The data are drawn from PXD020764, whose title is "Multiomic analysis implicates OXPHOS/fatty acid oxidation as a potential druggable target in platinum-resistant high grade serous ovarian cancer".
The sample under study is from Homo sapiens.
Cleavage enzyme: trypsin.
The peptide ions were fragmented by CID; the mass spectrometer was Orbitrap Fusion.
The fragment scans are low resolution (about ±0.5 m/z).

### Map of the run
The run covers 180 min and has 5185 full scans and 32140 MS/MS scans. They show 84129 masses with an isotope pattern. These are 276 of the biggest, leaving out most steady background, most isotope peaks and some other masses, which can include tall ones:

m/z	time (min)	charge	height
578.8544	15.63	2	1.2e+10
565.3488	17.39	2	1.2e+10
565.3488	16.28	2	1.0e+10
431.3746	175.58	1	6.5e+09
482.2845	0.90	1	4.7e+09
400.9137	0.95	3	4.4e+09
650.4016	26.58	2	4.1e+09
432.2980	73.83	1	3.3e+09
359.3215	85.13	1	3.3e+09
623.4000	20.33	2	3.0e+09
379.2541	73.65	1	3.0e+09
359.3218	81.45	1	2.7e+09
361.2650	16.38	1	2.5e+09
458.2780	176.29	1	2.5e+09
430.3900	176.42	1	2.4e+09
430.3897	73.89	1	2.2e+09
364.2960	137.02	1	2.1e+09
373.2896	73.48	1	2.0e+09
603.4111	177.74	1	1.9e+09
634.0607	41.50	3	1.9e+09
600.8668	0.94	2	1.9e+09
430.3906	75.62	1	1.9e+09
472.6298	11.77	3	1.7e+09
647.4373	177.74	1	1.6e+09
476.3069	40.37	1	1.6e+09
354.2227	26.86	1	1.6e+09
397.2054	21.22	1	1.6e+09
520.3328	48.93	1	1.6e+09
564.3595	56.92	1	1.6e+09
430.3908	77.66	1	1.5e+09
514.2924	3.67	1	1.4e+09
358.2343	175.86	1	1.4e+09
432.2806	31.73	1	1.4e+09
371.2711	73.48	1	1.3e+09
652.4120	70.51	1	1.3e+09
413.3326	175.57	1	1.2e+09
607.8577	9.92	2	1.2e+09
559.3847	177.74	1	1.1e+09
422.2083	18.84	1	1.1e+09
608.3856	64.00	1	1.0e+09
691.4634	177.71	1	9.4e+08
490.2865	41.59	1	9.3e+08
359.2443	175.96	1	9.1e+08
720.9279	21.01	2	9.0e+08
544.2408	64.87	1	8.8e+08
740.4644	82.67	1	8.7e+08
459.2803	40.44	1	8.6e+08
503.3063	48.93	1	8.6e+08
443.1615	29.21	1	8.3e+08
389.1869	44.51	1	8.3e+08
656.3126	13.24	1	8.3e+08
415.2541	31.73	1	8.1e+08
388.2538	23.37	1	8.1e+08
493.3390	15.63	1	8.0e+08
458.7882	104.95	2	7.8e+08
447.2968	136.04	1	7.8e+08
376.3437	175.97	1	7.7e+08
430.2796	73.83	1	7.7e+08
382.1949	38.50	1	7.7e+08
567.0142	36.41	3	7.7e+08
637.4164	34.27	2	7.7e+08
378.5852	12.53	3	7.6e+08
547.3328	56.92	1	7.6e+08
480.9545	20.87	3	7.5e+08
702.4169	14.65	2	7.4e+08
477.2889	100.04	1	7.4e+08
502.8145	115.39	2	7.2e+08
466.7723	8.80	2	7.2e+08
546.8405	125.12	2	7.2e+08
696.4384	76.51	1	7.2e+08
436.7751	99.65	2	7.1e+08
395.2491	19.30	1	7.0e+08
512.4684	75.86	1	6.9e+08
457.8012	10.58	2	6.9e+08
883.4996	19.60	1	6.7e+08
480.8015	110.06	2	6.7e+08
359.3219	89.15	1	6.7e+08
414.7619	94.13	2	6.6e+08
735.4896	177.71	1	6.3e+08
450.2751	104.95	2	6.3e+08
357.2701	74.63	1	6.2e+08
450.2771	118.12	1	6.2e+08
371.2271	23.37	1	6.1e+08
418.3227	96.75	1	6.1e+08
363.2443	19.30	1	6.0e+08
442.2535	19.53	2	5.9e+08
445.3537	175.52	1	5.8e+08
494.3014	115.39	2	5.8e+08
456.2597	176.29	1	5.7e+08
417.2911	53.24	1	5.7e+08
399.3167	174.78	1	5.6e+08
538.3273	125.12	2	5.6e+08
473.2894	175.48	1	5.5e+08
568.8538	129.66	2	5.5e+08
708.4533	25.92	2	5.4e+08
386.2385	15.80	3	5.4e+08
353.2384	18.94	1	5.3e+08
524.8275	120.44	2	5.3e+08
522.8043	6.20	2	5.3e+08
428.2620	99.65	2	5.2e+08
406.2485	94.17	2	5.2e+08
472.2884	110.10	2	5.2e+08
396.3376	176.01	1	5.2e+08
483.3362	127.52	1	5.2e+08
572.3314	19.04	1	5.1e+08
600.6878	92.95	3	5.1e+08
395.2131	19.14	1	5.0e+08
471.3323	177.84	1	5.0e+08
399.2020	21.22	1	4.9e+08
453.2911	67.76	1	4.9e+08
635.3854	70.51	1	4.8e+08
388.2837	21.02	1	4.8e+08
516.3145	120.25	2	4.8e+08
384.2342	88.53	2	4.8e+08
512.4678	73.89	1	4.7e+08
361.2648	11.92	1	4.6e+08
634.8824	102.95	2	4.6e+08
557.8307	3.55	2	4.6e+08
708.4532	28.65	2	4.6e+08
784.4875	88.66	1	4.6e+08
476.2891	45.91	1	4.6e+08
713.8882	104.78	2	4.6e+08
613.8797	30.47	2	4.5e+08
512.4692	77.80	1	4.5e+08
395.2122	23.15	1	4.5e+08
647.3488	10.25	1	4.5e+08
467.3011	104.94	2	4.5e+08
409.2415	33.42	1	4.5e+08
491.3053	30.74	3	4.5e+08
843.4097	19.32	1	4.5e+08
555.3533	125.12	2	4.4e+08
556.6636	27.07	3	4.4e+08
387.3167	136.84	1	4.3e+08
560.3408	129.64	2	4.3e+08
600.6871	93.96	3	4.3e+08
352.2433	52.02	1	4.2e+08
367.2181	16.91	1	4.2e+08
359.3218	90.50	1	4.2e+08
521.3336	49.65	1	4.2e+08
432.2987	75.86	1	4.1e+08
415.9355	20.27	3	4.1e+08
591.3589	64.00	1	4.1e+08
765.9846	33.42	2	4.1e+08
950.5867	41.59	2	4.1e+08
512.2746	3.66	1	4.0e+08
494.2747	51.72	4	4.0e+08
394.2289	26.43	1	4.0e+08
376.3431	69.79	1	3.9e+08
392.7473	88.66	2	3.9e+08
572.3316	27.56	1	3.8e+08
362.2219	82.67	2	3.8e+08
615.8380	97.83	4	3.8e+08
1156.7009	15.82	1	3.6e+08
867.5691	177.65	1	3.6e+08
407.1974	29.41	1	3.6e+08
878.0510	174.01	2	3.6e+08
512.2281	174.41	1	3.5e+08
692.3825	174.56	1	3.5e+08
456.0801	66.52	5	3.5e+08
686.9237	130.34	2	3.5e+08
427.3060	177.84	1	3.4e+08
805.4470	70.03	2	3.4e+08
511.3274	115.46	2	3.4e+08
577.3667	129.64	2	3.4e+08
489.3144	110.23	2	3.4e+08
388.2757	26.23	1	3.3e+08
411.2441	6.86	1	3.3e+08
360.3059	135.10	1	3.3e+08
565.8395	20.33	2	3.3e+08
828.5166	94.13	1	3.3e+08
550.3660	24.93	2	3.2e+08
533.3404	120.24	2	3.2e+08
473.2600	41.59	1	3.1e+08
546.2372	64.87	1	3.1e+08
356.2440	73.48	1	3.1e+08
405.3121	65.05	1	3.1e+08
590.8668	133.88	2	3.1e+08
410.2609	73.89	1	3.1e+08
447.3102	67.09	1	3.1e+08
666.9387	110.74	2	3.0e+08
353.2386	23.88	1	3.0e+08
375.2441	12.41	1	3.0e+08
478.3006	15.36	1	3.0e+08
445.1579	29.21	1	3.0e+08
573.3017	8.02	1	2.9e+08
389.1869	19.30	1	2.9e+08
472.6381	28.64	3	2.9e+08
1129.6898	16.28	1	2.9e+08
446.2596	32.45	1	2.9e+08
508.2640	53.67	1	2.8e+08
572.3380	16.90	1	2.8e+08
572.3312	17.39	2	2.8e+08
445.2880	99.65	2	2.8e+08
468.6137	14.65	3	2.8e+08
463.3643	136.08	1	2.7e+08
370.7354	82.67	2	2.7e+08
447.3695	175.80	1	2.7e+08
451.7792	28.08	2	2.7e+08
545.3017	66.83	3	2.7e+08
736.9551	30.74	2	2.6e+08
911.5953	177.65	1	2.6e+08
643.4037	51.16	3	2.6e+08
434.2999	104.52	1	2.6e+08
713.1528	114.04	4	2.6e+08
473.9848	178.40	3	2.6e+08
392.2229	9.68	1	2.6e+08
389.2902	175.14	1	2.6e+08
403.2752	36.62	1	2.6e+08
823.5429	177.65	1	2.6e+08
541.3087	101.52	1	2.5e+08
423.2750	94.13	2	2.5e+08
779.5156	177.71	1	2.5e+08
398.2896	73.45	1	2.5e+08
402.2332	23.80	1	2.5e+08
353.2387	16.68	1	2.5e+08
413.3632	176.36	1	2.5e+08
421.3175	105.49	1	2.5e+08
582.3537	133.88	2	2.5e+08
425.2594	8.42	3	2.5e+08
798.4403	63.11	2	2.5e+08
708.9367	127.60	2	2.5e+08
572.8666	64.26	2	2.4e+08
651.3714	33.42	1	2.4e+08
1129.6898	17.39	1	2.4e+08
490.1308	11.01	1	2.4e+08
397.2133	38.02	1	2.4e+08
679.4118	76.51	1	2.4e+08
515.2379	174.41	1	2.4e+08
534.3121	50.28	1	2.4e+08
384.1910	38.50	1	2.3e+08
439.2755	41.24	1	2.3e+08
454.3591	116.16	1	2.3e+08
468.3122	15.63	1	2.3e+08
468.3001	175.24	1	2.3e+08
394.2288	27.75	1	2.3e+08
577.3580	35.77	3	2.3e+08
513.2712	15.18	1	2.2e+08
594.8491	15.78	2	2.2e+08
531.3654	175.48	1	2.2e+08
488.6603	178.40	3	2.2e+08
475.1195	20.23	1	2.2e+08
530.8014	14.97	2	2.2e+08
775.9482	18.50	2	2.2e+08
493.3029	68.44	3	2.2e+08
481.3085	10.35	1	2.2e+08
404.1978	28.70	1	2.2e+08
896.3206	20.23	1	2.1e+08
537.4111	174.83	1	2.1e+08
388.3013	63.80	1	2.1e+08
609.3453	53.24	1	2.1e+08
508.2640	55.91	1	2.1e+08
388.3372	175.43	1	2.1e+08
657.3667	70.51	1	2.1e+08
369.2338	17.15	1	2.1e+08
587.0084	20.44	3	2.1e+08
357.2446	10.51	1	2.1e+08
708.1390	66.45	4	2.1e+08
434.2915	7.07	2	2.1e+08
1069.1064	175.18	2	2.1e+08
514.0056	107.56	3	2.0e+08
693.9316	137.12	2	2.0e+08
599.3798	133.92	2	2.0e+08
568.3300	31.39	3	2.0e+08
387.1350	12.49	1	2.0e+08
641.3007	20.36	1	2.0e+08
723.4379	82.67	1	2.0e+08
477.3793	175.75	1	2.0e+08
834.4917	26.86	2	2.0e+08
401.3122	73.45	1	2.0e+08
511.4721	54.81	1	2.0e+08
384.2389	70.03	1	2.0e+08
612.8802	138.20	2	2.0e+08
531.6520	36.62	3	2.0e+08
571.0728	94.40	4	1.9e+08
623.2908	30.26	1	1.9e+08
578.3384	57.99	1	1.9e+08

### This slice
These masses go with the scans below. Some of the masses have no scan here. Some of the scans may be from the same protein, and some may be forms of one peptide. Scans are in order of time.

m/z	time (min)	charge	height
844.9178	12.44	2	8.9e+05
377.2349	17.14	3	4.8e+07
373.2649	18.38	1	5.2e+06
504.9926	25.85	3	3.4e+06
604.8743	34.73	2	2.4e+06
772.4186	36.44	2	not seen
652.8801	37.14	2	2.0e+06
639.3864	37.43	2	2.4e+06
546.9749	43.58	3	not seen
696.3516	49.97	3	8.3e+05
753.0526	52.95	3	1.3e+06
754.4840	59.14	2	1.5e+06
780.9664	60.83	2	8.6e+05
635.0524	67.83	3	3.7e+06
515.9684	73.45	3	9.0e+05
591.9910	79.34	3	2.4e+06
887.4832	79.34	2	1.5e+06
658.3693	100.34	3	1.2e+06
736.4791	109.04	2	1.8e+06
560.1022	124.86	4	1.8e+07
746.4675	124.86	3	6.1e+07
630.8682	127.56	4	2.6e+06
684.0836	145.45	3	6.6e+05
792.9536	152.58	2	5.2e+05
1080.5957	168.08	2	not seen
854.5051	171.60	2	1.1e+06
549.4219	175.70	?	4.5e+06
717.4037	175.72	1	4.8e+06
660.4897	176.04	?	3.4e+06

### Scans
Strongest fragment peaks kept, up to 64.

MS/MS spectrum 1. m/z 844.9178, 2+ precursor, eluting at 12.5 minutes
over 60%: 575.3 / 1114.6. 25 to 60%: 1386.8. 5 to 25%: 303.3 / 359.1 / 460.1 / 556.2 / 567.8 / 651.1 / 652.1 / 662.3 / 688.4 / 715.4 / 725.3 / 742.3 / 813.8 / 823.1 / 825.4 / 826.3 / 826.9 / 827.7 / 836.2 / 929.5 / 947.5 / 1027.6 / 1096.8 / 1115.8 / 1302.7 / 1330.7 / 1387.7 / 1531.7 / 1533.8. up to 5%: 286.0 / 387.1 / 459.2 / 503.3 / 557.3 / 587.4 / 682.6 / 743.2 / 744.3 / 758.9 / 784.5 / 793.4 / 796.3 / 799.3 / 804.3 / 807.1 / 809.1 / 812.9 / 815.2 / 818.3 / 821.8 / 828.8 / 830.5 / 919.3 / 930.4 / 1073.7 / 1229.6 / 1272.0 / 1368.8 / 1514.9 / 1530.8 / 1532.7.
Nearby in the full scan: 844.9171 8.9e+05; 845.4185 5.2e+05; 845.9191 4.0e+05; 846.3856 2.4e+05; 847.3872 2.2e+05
Peptide matches:
1) (tmt)-ETDSPSTPGK(ac)DQR - almost certain, 99%
Annotation: {"y2": 303.3, "b1": 359.1, "b2": 460.1, "b3": 575.3, "b4": 662.3, "y6-NH3": 725.3, "y6": 742.3, "y6 13C": 743.2, "y7-H2O": 825.4, "prec-H2O++": 836.2, "b7-H2O": 929.5, "b7": 947.5, "y9": 1027.6, "y10": 1114.6, "y10 13C": 1115.8, "y11": 1229.6, "y12": 1330.7, "b11": 1386.8, "b11 13C": 1387.7, "b12": 1514.9}

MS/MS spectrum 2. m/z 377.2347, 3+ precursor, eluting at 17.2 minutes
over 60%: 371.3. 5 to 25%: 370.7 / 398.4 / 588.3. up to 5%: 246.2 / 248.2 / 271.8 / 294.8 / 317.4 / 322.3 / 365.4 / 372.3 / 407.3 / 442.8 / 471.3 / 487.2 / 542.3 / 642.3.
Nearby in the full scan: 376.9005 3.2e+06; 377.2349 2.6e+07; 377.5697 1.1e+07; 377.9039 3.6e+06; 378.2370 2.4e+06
Peptide matches:
1) (tmt)-QLATK(ac)AAR - almost certain, 99%
Annotation: {"y5++": 294.8, "prec-H2O+++": 371.3, "b5-H2O++": 398.4, "b6++": 442.8, "b2": 471.3, "y4": 487.2, "b3": 542.3, "y5": 588.3}

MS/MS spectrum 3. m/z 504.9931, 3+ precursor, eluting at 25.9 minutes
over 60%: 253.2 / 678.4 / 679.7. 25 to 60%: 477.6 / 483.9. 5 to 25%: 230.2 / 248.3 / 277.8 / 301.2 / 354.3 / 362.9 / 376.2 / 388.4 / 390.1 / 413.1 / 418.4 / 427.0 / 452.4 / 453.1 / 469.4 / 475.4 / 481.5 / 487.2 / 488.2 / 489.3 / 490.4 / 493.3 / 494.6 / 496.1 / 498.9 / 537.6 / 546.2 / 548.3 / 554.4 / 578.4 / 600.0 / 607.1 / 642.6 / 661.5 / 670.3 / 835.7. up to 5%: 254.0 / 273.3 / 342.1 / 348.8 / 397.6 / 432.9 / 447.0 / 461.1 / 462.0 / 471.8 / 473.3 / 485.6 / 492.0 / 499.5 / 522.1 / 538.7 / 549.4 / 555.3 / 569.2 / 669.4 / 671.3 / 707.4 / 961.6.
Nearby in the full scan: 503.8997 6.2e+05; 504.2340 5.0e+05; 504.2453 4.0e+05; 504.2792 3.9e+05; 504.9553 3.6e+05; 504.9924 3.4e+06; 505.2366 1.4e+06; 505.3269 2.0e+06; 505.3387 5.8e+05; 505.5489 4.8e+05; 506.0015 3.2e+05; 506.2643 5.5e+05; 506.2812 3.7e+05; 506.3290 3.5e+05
Peptide matches:
1) (tmt)-APRK(ac)QLATK(tmt) - almost certain, 99%
Annotation: {"b1": 301.2, "b4++": 362.9, "y1": 376.2, "b5++": 427.0, "y2": 477.6, "y3": 548.3, "y3 13C": 549.4, "b3": 554.4, "y8++": 607.1, "y4": 661.5}

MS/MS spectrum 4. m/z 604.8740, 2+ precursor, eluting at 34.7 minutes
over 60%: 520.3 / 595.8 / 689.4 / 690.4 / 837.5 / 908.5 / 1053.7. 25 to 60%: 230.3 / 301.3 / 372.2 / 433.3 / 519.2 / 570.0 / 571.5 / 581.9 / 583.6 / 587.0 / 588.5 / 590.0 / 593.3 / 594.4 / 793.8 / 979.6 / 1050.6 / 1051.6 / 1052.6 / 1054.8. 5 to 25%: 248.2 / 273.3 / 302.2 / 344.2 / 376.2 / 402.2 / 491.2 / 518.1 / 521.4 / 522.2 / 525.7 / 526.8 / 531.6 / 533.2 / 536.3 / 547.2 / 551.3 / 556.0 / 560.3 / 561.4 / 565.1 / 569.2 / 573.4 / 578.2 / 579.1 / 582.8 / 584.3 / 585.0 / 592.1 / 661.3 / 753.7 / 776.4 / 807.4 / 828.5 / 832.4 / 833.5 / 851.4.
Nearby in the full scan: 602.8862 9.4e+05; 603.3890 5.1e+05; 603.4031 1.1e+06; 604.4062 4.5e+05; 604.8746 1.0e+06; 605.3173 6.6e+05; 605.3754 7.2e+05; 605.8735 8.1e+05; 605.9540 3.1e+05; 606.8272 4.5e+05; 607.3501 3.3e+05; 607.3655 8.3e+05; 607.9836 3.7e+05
Peptide matches:
1) (tmt)-AAFK(ac)SGK(tmt) - almost certain, 99%
Annotation: {"a1": 273.3, "b1": 301.3, "a2": 344.2, "b2": 372.2, "y1": 376.2, "y2": 433.3, "a3": 491.2, "b3": 519.2, "y3": 520.3, "y3 13C": 521.4, "prec-H2O++": 595.8, "b4": 689.4, "y4": 690.4, "b5": 776.4, "b6": 833.5, "y5": 837.5, "y6": 908.5}

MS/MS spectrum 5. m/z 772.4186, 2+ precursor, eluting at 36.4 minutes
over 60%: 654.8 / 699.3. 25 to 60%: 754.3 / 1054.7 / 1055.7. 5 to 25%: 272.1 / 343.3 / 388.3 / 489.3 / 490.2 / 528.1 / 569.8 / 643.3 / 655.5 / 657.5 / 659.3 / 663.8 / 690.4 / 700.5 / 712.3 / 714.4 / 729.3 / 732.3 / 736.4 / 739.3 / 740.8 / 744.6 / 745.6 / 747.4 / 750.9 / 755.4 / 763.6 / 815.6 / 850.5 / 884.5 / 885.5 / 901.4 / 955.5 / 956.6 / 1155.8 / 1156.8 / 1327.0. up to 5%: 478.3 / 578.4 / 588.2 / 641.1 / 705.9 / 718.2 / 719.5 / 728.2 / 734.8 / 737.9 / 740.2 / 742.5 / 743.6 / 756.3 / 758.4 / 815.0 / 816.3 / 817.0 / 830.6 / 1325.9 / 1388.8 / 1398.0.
Peptide matches:
1) (tmt)-EK(ac)AEGDVAALNR - about even, 55%
Annotation: {"y2-NH3": 272.1, "y6": 643.3, "b4-NH3": 712.3, "b4": 729.3, "prec-H2O++": 763.6, "y8": 815.6, "b6-NH3": 884.5, "b6": 901.4, "b8-NH3": 1054.7}

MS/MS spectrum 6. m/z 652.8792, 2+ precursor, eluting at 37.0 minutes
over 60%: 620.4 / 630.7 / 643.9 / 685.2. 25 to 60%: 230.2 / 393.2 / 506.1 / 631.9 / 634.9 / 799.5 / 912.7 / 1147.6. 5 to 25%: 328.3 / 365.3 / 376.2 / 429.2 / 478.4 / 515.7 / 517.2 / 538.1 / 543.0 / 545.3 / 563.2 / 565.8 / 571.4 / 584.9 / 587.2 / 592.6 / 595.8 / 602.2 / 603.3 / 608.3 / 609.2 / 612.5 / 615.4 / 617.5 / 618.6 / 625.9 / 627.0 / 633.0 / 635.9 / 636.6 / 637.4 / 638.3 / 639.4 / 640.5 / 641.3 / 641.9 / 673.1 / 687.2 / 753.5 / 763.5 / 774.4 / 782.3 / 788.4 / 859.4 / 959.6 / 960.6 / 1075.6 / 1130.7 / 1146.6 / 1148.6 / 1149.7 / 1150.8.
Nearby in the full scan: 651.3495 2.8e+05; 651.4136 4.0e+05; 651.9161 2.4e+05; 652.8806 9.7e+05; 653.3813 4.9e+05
Peptide matches:
1) (tmt)-YINPAATK(ac)R - almost certain, 99%
Annotation: {"y2-NH3": 328.3, "a1": 365.3, "b1": 393.2, "y3-NH3": 429.2, "a2": 478.4, "b2": 506.1, "y4": 517.2, "b3-H2O": 602.2, "b3": 620.4, "prec-H2O++": 643.9, "y6": 685.2, "b5": 788.4, "y7": 799.5, "b6": 859.4, "y8": 912.7, "b8": 1130.7}

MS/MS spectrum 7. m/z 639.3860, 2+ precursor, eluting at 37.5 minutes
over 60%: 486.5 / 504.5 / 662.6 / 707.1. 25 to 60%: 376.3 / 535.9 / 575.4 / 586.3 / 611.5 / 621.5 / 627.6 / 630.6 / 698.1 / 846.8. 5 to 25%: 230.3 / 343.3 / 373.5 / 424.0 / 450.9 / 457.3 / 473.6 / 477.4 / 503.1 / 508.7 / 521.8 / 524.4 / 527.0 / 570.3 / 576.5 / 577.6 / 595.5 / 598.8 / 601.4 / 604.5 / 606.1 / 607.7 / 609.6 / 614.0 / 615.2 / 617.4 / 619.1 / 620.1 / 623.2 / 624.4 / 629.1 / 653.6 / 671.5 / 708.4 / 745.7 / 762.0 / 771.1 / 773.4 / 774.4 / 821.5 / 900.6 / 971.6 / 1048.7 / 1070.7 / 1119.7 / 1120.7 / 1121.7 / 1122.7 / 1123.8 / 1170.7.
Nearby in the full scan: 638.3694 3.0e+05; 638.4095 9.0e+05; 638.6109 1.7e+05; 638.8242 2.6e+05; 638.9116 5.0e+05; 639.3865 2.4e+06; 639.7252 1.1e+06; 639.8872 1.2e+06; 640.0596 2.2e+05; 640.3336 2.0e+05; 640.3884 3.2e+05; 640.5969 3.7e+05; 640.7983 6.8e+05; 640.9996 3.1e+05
Peptide matches:
1) (tmt)-LNIANM(ox)K(tmt) - about even, 50%
2) (tmt)-GK(ac)LMNSK(tmt) - less likely, 10%
More than one sequence is compatible with the scan.
Annotation, assuming the first: {"b1": 343.3, "y1": 376.3, "b2": 457.3, "b3": 570.3, "b4-NH3": 624.4, "prec-H2O++": 630.6, "y4": 708.4, "y5": 821.5}

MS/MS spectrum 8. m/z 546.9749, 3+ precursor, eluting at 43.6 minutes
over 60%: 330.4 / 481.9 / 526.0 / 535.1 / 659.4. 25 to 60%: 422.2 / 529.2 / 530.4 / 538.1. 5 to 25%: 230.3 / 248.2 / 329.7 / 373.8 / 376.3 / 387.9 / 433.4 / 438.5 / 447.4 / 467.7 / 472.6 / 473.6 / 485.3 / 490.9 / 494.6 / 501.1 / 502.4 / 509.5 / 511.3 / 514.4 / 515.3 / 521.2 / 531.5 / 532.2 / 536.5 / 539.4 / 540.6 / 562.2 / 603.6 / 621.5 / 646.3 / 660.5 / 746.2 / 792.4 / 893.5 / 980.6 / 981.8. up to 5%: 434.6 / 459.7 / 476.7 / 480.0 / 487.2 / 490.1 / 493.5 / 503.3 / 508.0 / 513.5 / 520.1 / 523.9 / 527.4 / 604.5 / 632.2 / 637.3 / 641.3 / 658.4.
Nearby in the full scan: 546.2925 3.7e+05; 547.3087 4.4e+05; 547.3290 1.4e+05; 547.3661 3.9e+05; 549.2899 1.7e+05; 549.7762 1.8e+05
Peptide matches:
1) (tmt)-FSK(ac)SATSPEGK(tmt) - almost certain, 99%
Annotation: {"y4++": 330.4, "y5++": 373.8, "y1": 376.3, "y2": 433.4, "b6-H2O++": 438.5, "b6++": 447.4, "b7-H2O++": 481.9, "b7++": 490.9, "b8-H2O++": 530.4, "b8++": 539.4, "y3": 562.2, "y4": 659.4, "y4 13C": 660.5, "b5": 792.4, "b6": 893.5, "b7": 980.6}

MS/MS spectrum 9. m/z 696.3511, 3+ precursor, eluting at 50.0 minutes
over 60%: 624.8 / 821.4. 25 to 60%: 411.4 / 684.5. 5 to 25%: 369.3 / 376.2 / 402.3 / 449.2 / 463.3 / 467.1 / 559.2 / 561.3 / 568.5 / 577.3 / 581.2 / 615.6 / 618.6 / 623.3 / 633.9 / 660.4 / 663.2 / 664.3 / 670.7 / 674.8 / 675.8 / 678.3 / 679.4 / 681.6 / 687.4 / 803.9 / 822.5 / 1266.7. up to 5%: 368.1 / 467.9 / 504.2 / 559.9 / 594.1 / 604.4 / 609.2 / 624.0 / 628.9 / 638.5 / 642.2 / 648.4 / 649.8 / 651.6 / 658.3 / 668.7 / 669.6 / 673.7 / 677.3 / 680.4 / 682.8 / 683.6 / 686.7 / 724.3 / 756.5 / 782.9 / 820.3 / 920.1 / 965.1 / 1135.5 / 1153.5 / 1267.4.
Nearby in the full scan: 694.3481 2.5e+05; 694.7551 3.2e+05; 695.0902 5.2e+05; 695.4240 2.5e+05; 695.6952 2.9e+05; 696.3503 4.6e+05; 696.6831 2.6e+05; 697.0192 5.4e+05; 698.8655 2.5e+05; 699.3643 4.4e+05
Peptide matches:
1) (tmt)-TYDPSGDSTLPTC(cam)SK(tmt) - almost certain, 99%
Annotation: {"y1": 376.2, "y5++": 411.4, "y2": 463.3, "b9-H2O++": 568.5, "b9++": 577.3, "a3": 581.2, "b3": 609.2, "y3": 623.3, "b10-H2O++": 624.8, "b10++": 633.9, "a4": 678.3, "b13-H2O++": 803.9, "y5": 821.4, "y5 13C": 822.5, "b9-H2O": 1135.5, "b9": 1153.5, "b10": 1266.7}

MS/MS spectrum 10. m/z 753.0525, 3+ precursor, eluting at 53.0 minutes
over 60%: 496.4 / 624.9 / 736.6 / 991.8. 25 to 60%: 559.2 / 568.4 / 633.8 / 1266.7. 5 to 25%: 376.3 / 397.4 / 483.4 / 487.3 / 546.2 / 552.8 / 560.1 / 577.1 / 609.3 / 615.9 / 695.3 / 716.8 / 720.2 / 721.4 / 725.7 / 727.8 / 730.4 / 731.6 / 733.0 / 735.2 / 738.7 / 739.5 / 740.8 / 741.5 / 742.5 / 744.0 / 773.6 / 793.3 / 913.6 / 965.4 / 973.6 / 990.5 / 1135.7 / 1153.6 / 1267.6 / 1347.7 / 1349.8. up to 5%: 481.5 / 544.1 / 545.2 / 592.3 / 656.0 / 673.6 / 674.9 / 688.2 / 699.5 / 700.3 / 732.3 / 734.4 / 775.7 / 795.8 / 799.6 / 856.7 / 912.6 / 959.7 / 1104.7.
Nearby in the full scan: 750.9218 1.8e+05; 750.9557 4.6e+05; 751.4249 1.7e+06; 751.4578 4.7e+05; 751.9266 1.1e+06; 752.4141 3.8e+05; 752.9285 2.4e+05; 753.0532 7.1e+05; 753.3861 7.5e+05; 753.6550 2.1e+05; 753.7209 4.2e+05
Relative to scan 9, this peptide measures about 170.10 Da heavier. Recurring here: that scan's b3, b9, b10, b10++ and y1. Shifted by that mass, divided by the ion's charge: that scan's y5 to 991.8 (y6 here), y5++ to 496.4 (y6++ here).
Peptide matches:
1) (tmt)-TYDPSGDSTLPTC(cam)SK(ac)K(tmt) - almost certain, 99%
Annotation: {"y1": 376.3, "y6++": 496.4, "y2": 546.2, "y7++": 552.8, "b9-H2O++": 568.4, "b3": 609.3, "b10-H2O++": 624.9, "b10++": 633.8, "b4-H2O": 688.2, "y4 or b5": 793.3, "b7": 965.4, "y6-H2O": 973.6, "y6": 991.8, "y7": 1104.7, "b9": 1153.6, "b10": 1266.7, "b10 13C": 1267.6}

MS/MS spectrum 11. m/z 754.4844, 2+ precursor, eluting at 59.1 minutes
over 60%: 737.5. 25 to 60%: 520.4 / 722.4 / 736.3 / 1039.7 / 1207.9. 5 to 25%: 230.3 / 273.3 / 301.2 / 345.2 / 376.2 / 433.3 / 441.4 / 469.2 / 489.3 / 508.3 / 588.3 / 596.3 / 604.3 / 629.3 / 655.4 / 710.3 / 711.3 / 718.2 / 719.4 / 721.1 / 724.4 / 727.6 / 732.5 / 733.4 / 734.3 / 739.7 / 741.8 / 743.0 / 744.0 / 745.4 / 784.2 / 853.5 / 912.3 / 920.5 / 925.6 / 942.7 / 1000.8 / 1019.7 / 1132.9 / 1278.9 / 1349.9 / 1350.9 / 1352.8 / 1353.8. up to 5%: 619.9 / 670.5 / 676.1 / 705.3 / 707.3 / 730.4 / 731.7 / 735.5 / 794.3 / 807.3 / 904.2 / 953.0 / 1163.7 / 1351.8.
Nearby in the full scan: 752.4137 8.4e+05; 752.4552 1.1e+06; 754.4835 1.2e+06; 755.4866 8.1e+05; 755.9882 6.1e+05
Peptide matches:
1) (tmt)-APAPPSK(ac)VIK(tmt) - almost certain, 99%
Annotation: {"a1": 273.3, "b1": 301.2, "y1": 376.2, "a3": 441.4, "b3": 469.2, "y2": 489.3, "y7++": 520.4, "y3": 588.3, "y9++": 604.3, "b6-H2O": 732.5, "prec-H2O++": 745.4, "b7": 920.5, "y6-NH3": 925.6, "y6": 942.7, "b8": 1019.7, "y7": 1039.7, "b9": 1132.9, "y9": 1207.9}

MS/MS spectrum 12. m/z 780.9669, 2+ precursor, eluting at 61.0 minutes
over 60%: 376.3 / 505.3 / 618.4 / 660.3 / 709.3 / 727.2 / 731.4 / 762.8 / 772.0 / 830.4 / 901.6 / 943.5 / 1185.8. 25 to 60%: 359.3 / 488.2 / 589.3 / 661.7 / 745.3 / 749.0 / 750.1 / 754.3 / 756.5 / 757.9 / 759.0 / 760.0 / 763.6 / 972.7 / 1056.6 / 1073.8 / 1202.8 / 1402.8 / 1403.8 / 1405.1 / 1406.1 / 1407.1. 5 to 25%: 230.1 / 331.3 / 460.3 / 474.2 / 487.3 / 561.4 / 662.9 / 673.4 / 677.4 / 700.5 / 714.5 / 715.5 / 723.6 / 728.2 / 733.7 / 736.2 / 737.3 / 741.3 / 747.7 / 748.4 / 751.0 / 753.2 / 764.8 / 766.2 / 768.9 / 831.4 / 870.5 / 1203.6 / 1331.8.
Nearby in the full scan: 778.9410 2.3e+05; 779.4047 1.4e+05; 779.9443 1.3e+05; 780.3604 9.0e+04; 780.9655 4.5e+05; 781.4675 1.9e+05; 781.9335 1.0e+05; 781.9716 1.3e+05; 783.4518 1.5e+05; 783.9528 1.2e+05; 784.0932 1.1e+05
Peptide matches:
1) (tmt)-EETAK(ac)LIEK(tmt) - almost certain, 99%
Annotation: {"a1": 331.3, "b1": 359.3, "y1": 376.3, "a2": 460.3, "y2-H2O or y6++": 487.3, "b2": 488.2, "y2": 505.3, "a3": 561.4, "b3": 589.3, "y3": 618.4, "b4": 660.3, "y4-NH3": 714.5, "y4": 731.4, "prec-H2O++": 772.0, "b5": 830.4, "b5 13C": 831.4, "y5": 901.6, "b6": 943.5, "y6": 972.7, "b7": 1056.6, "y7": 1073.8, "y8": 1202.8, "y8 13C": 1203.6}

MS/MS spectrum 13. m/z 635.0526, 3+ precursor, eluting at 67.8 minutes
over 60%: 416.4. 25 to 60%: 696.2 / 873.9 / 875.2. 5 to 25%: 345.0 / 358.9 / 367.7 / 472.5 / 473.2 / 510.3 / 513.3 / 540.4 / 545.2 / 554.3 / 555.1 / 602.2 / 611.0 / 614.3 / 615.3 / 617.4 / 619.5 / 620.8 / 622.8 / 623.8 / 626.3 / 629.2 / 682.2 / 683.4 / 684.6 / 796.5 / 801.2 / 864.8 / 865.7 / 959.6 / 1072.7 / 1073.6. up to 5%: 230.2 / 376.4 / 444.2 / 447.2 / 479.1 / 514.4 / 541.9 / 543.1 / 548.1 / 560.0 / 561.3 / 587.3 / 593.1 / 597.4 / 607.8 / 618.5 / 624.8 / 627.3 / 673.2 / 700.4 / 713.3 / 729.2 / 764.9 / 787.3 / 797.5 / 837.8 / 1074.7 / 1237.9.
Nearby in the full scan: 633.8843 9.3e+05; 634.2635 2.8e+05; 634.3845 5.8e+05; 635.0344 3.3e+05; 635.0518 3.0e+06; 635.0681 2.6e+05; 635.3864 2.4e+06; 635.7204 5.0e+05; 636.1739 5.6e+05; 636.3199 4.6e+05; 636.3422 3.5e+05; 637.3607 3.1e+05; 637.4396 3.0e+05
Peptide matches:
1) (tmt)-K(tmt)EDLYLK(ac)PIQR - almost certain, 99%
Annotation: {"b3++ or y3": 416.4, "y4": 513.3, "y4 13C": 514.4, "b5++": 554.3, "b6++": 611.0, "prec-H2O+++": 629.2, "y5": 683.4, "b7++": 696.2, "y6": 796.5, "y6 13C": 797.5, "y7": 959.6, "y8": 1072.7, "y8 13C": 1073.6}

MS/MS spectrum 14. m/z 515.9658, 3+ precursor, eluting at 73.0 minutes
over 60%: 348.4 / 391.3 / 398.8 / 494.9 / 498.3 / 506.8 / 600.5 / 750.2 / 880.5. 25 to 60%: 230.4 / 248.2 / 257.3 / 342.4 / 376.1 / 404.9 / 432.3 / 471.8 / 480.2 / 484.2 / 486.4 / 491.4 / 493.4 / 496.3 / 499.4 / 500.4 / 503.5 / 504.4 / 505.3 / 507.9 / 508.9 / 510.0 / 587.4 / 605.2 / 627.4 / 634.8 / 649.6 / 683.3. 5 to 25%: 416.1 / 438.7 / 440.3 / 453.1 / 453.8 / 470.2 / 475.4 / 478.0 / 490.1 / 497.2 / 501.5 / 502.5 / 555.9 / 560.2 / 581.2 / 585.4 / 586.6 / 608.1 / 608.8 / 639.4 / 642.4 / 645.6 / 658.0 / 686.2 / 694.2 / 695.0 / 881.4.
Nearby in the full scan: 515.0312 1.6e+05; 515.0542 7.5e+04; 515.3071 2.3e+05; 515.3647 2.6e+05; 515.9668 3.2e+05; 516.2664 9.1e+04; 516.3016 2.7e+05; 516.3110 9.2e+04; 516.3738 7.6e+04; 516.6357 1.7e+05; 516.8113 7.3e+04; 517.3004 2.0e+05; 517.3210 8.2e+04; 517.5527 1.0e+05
Peptide matches:
1) (tmt)-EDLYLK(ac)PIQR - highly likely, 95%
Annotation: {"y4++": 257.3, "y5++": 342.4, "y6++": 398.8, "y3": 416.1, "b5++": 432.3, "y7++": 480.2, "prec-H2O+++": 510.0, "b3": 587.4, "y5": 683.3, "b4": 750.2}

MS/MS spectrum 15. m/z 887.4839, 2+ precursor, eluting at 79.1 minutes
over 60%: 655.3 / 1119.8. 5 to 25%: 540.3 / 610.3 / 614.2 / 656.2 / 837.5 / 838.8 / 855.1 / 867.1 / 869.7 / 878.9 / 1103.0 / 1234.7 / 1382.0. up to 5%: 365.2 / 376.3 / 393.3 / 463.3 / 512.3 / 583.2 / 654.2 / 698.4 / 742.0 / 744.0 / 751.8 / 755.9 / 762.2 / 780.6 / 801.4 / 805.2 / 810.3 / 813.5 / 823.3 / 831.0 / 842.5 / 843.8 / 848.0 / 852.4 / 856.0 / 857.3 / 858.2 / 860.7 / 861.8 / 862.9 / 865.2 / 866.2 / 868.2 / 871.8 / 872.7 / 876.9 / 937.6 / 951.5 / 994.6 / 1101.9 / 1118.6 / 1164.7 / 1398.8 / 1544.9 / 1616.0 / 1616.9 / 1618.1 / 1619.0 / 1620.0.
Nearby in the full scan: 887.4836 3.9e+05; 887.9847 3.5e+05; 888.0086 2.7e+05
Peptide matches:
1) (tmt)-YFDPANGK(ac)FSK(tmt) - almost certain, 99%
Annotation: {"a1": 365.2, "y1": 376.3, "b1": 393.3, "y2": 463.3, "a2": 512.3, "b2": 540.3, "y3": 610.3, "b3": 655.3, "b3 13C": 656.2, "y4": 780.6, "b5": 823.3, "y5": 837.5, "b6": 937.6, "y6": 951.5, "b7": 994.6, "y8": 1119.8, "b8": 1164.7, "y9": 1234.7, "b10": 1398.8}

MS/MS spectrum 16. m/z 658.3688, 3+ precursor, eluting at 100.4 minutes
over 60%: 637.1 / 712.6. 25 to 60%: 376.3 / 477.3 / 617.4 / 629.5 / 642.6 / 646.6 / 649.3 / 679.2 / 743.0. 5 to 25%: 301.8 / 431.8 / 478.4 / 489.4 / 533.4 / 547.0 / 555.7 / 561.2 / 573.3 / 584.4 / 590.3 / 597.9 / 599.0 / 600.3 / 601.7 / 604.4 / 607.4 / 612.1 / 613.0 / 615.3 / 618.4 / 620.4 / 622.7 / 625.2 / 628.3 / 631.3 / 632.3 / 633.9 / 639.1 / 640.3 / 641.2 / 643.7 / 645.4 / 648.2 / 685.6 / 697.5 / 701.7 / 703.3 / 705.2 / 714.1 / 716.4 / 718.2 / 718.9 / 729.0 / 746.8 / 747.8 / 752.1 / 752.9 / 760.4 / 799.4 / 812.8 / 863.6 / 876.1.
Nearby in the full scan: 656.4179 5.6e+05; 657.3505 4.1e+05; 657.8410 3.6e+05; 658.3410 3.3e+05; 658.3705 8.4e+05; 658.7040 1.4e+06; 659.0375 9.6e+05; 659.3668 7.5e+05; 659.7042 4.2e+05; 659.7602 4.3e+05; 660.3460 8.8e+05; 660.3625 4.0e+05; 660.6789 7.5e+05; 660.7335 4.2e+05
Peptide matches:
1) (tmt)-RTDMEFTFVQLK(tmt) - almost certain, 99%
Annotation: {"b3++": 301.8, "y1": 376.3, "y2": 489.4, "b7++": 555.7, "b3-H2O": 584.4, "y3": 617.4, "y3 13C": 618.4, "b8++": 629.5, "b9++": 679.2, "y4": 716.4, "b10++": 743.0, "b11++": 799.4, "y5": 863.6}

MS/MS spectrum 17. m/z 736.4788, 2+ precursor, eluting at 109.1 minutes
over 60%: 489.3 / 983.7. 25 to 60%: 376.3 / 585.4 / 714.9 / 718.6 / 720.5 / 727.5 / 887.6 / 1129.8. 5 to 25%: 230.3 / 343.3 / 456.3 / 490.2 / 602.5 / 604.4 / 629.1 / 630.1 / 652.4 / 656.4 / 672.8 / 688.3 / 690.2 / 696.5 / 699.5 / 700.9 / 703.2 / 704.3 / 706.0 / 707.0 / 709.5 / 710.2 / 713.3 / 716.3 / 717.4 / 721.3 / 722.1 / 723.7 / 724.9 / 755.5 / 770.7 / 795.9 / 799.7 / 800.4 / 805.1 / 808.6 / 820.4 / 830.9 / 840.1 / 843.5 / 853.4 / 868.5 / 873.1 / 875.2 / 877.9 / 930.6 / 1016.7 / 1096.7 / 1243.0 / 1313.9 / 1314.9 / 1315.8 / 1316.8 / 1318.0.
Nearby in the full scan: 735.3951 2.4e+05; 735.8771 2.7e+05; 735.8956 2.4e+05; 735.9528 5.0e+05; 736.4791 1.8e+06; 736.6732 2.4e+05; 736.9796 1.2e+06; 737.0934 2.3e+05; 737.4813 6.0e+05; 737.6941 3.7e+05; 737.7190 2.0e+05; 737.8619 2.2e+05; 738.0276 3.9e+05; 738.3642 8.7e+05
Peptide matches:
1) (tmt)-LIEK(ac)LDIK(tmt) - almost certain, 99%
Annotation: {"b1": 343.3, "y1": 376.3, "b2": 456.3, "y2": 489.3, "y2 13C": 490.2, "b3": 585.4, "y3": 604.4, "y4-H2O": 699.5, "y4": 717.4, "prec-H2O++": 727.5, "b4": 755.5, "b5": 868.5, "y5": 887.6, "b6": 983.7, "y6": 1016.7, "b7": 1096.7, "y7": 1129.8}

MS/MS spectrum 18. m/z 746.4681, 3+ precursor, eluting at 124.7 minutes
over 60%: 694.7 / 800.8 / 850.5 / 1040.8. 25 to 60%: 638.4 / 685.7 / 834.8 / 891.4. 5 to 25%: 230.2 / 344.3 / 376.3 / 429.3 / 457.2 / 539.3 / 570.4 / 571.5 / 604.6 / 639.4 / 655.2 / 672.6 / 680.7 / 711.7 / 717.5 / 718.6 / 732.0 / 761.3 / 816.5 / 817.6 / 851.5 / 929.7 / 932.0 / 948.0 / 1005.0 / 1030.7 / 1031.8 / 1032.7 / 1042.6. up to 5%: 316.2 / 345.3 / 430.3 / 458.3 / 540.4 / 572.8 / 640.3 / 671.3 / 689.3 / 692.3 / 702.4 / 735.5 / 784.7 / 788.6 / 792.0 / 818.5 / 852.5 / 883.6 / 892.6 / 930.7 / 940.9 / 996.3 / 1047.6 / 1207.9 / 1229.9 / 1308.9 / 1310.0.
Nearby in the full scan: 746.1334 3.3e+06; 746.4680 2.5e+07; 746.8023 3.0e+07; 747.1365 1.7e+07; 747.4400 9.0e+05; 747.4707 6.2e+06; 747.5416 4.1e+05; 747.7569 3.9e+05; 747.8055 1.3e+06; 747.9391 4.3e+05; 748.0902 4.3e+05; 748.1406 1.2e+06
Peptide matches:
1) (tmt)-NILFVITK(tmt)PDVYK(tmt) - almost certain, 99%
Annotation: {"a1": 316.2, "b1": 344.3, "y1": 376.3, "a2": 429.3, "b2": 457.2, "b2 13C": 458.3, "y2": 539.3, "y2 13C": 540.4, "b3": 570.4, "b3 13C": 571.5, "y6++": 604.6, "y3": 638.4, "y3 13C": 639.4, "y7++": 655.2, "b8++": 694.7, "y8++": 711.7, "b4": 717.5, "b4 13C": 718.6, "y9++": 761.3, "b10++": 800.8, "b5": 816.5, "b5 13C": 817.6, "y10++": 834.8, "y5": 850.5, "y5 13C": 851.5, "y11++": 891.4, "b6": 929.7, "b6 13C": 930.7, "b12++": 932.0, "y12++": 948.0, "b7": 1030.7, "y6": 1207.9, "y7": 1308.9, "y7 13C": 1310.0}

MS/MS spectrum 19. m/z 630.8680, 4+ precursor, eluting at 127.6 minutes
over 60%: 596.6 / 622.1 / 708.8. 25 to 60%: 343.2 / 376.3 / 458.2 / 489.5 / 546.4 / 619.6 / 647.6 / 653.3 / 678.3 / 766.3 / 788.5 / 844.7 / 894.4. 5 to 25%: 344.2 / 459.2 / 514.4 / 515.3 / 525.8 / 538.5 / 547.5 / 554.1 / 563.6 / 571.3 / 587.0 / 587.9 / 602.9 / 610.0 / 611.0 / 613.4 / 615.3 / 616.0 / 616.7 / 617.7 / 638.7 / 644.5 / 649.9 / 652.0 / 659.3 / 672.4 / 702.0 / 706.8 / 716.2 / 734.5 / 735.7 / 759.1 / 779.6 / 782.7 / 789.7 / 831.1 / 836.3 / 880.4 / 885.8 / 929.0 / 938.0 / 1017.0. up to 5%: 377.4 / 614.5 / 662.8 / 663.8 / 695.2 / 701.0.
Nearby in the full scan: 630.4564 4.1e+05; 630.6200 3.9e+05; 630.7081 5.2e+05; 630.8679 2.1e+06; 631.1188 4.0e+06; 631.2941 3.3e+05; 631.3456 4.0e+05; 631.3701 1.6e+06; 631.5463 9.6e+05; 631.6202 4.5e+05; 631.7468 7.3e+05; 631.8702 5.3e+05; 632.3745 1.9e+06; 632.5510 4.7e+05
Peptide matches:
1) (tmt)-GRFYAFGRVFSGLVSTGLK(tmt) - almost certain, 99%
Annotation: {"y1": 376.3, "y2": 489.5, "y3": 546.4, "y3 13C": 547.5, "b13+++": 563.6, "b14+++": 596.6, "y10++": 619.6, "b17+++": 678.3, "y5": 734.5, "b13++": 844.7, "b14++": 894.4}

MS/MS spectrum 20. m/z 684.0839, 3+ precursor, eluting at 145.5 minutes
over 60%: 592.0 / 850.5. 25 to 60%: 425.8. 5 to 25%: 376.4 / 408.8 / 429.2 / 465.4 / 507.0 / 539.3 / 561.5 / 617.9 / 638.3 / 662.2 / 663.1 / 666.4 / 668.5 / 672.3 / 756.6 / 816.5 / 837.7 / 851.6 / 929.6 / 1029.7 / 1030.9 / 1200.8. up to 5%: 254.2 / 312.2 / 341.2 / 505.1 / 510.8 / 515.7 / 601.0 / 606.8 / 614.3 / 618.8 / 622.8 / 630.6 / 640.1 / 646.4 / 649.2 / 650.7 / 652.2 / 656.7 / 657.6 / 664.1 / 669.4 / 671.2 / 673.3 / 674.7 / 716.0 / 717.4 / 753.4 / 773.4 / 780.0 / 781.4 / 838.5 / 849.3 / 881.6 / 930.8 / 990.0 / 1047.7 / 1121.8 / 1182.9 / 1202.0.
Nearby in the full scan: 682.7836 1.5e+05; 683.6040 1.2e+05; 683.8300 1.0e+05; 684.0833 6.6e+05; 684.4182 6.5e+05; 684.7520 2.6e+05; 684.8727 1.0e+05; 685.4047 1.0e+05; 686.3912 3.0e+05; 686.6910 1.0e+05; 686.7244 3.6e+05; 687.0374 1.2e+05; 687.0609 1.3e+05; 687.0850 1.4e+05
Compared with scan 18, this peptide measures about 187.15 Da lighter. Recurring here: that scan's b4, b5, b6, y1, y2, y3 and y5. Moved by the same mass, divided by the ion's charge: scan 18's b8++ to 601.0, y6++ to 510.8, y7 to 1121.8, y7++ to 561.5, y8++ to 617.9.
Peptide matches:
1) (tmt)-NILFVITK(ac)PDVYK(tmt) - almost certain, 99%
Annotation: {"y1": 376.4, "y5++": 425.8, "b6++": 465.4, "b7-H2O++": 507.0, "y6++": 510.8, "y2": 539.3, "y7++": 561.5, "b8-H2O++": 592.0, "b8++": 601.0, "y8++": 617.9, "y3": 638.3, "b4": 717.4, "y4": 753.4, "b11++": 756.6, "b5": 816.5, "y5": 850.5, "y5 13C": 851.6, "b6": 929.6, "y7": 1121.8, "b8": 1200.8, "b8 13C": 1202.0}

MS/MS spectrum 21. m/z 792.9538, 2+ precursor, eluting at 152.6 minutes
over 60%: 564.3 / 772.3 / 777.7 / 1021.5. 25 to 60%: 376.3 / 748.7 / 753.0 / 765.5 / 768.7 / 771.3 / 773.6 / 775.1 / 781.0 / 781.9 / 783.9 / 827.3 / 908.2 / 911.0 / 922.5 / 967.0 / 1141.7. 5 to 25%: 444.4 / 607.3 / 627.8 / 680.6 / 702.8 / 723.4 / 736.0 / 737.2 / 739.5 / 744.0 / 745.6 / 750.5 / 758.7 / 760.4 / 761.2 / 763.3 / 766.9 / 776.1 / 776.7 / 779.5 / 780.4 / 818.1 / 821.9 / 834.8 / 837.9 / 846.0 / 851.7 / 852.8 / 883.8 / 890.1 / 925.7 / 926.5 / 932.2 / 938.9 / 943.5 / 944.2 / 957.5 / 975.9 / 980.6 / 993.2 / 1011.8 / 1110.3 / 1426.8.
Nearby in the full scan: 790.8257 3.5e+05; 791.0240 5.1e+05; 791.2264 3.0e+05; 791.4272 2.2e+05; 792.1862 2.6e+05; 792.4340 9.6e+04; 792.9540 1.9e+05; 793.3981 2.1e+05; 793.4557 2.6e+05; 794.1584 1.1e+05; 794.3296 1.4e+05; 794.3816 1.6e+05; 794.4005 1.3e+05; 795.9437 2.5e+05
Peptide matches:
1) (tmt)-TIYWIDYIIR - highly likely, 90%
Annotation: {"b2": 444.4, "y4": 564.3, "b3": 607.3, "prec-H2O++": 783.9, "b6": 1021.5, "y8": 1141.7}

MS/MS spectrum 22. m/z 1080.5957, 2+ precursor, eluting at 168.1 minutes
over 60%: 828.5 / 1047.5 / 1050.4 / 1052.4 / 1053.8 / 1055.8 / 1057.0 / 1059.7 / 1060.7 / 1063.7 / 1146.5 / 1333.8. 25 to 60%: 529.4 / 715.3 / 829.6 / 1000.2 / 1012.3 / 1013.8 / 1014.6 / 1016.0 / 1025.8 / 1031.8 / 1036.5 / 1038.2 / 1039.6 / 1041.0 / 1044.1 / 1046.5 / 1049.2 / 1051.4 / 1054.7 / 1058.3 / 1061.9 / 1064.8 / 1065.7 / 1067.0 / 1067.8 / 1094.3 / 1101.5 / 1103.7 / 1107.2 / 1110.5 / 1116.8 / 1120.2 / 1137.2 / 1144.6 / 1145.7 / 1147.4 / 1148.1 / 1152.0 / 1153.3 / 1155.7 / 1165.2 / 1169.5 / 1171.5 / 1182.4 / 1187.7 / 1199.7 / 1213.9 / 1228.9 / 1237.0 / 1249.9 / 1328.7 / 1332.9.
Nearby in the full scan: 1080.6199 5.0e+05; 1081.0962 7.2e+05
Peptide matches:
1) (tmt)-GLEWLWSPQIVGLYNR - highly likely, 90%
Annotation: {"b3": 529.4, "b4": 715.3, "b5": 828.5, "b5 13C": 829.6, "b6": 1014.6, "y9": 1059.7, "b7": 1101.5, "y10": 1146.5, "y10 13C": 1147.4, "y11": 1332.9}

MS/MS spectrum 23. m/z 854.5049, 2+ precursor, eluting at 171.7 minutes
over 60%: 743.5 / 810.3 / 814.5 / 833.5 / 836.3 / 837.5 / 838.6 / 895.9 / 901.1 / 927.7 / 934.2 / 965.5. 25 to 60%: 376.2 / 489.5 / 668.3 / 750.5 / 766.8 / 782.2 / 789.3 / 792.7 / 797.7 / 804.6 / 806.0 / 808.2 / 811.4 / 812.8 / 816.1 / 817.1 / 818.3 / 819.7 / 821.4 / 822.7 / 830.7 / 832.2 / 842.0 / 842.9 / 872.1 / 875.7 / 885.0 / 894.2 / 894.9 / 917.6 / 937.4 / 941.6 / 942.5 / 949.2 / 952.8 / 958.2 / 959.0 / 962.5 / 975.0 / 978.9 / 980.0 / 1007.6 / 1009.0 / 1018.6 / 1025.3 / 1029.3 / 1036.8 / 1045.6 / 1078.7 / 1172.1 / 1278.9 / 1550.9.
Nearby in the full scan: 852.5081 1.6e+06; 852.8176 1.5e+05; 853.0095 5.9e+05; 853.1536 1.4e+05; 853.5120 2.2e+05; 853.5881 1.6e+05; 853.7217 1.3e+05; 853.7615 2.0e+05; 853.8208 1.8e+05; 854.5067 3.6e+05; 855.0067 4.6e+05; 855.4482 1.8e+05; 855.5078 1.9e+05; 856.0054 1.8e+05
Peptide matches:
1) (tmt)-TVSLLALIMAYQR - highly likely, 90%
Annotation: {"y5": 668.3, "b5": 743.5, "b6": 814.5, "b7": 927.7, "y8": 965.5, "y9": 1078.7, "y11": 1278.9}

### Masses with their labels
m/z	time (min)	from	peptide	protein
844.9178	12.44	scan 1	(tmt)-ETDSPSTPGK(ac)DQR	RAI1
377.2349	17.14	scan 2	(tmt)-QLATK(ac)AAR	H3C1 (or a close relative)
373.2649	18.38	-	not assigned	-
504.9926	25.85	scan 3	(tmt)-APRK(ac)QLATK(tmt)	H3C1 (or a close relative)
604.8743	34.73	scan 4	(tmt)-AAFK(ac)SGK(tmt)	RAI1
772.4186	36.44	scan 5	(tmt)-EK(ac)AEGDVAALNR (uncertain)	TPM4, if the peptide is right
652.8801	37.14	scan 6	(tmt)-YINPAATK(ac)R	PPIL2
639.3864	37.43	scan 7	(tmt)-LNIANM(ox)K(tmt) (uncertain)	-
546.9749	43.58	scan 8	(tmt)-FSK(ac)SATSPEGK(tmt)	EEF2
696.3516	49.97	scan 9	(tmt)-TYDPSGDSTLPTC(cam)SK(tmt)	NOP58
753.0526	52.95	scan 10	(tmt)-TYDPSGDSTLPTC(cam)SK(ac)K(tmt)	NOP58
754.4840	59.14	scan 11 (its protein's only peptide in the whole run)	(tmt)-APAPPSK(ac)VIK(tmt)	WAPL (rests on one peptide)
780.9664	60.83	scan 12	(tmt)-EETAK(ac)LIEK(tmt)	EEF2
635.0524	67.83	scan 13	(tmt)-K(tmt)EDLYLK(ac)PIQR	EEF2
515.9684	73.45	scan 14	(tmt)-EDLYLK(ac)PIQR	EEF2
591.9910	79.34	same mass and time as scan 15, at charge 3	(tmt)-YFDPANGK(ac)FSK(tmt)	EEF2
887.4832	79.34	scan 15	(tmt)-YFDPANGK(ac)FSK(tmt)	EEF2
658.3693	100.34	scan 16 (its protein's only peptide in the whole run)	(tmt)-RTDMEFTFVQLK(tmt)	KRT80 (or a close relative), a contaminant (rests on one peptide)
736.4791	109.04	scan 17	(tmt)-LIEK(ac)LDIK(tmt)	EEF2
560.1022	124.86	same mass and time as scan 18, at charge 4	(tmt)-NILFVITK(tmt)PDVYK(tmt)	NACA (or a close relative)
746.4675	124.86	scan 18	(tmt)-NILFVITK(tmt)PDVYK(tmt)	NACA (or a close relative)
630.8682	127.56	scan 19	(tmt)-GRFYAFGRVFSGLVSTGLK(tmt)	EEF2
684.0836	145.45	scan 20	(tmt)-NILFVITK(ac)PDVYK(tmt)	NACA (or a close relative)
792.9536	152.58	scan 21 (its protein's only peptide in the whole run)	(tmt)-TIYWIDYIIR	UGT8 (rests on one peptide)
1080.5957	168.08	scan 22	(tmt)-GLEWLWSPQIVGLYNR	PKP3
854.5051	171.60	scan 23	(tmt)-TVSLLALIMAYQR	ERCC2
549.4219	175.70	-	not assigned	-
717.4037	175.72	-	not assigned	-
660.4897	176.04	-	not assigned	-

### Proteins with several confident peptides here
- Scans 1 and 4: 2 peptides of Retinoic acid-induced protein 1 (RAI1, Q7Z5J4). These scans cover residues 1090-1096 and 1130-1142 of its 1906 residues.
- Scans 2 and 3: 2 peptides of Histone H3.1 (H3C1, P68431). These scans cover residues 16-27 of its 136 residues. Each could also come from a close relative.
- Scans 8, 12, 13, 14, 15, 17 and 19: 7 peptides of Elongation factor 2 (EEF2, P13639). These scans cover residues 265-283, 310-322, 408-426 and 439-449 of its 858 residues.
- Scans 9 and 10: 2 peptides of Nucleolar protein 58 (NOP58, Q9Y2X3). These scans cover residues 427-442 of its 529 residues.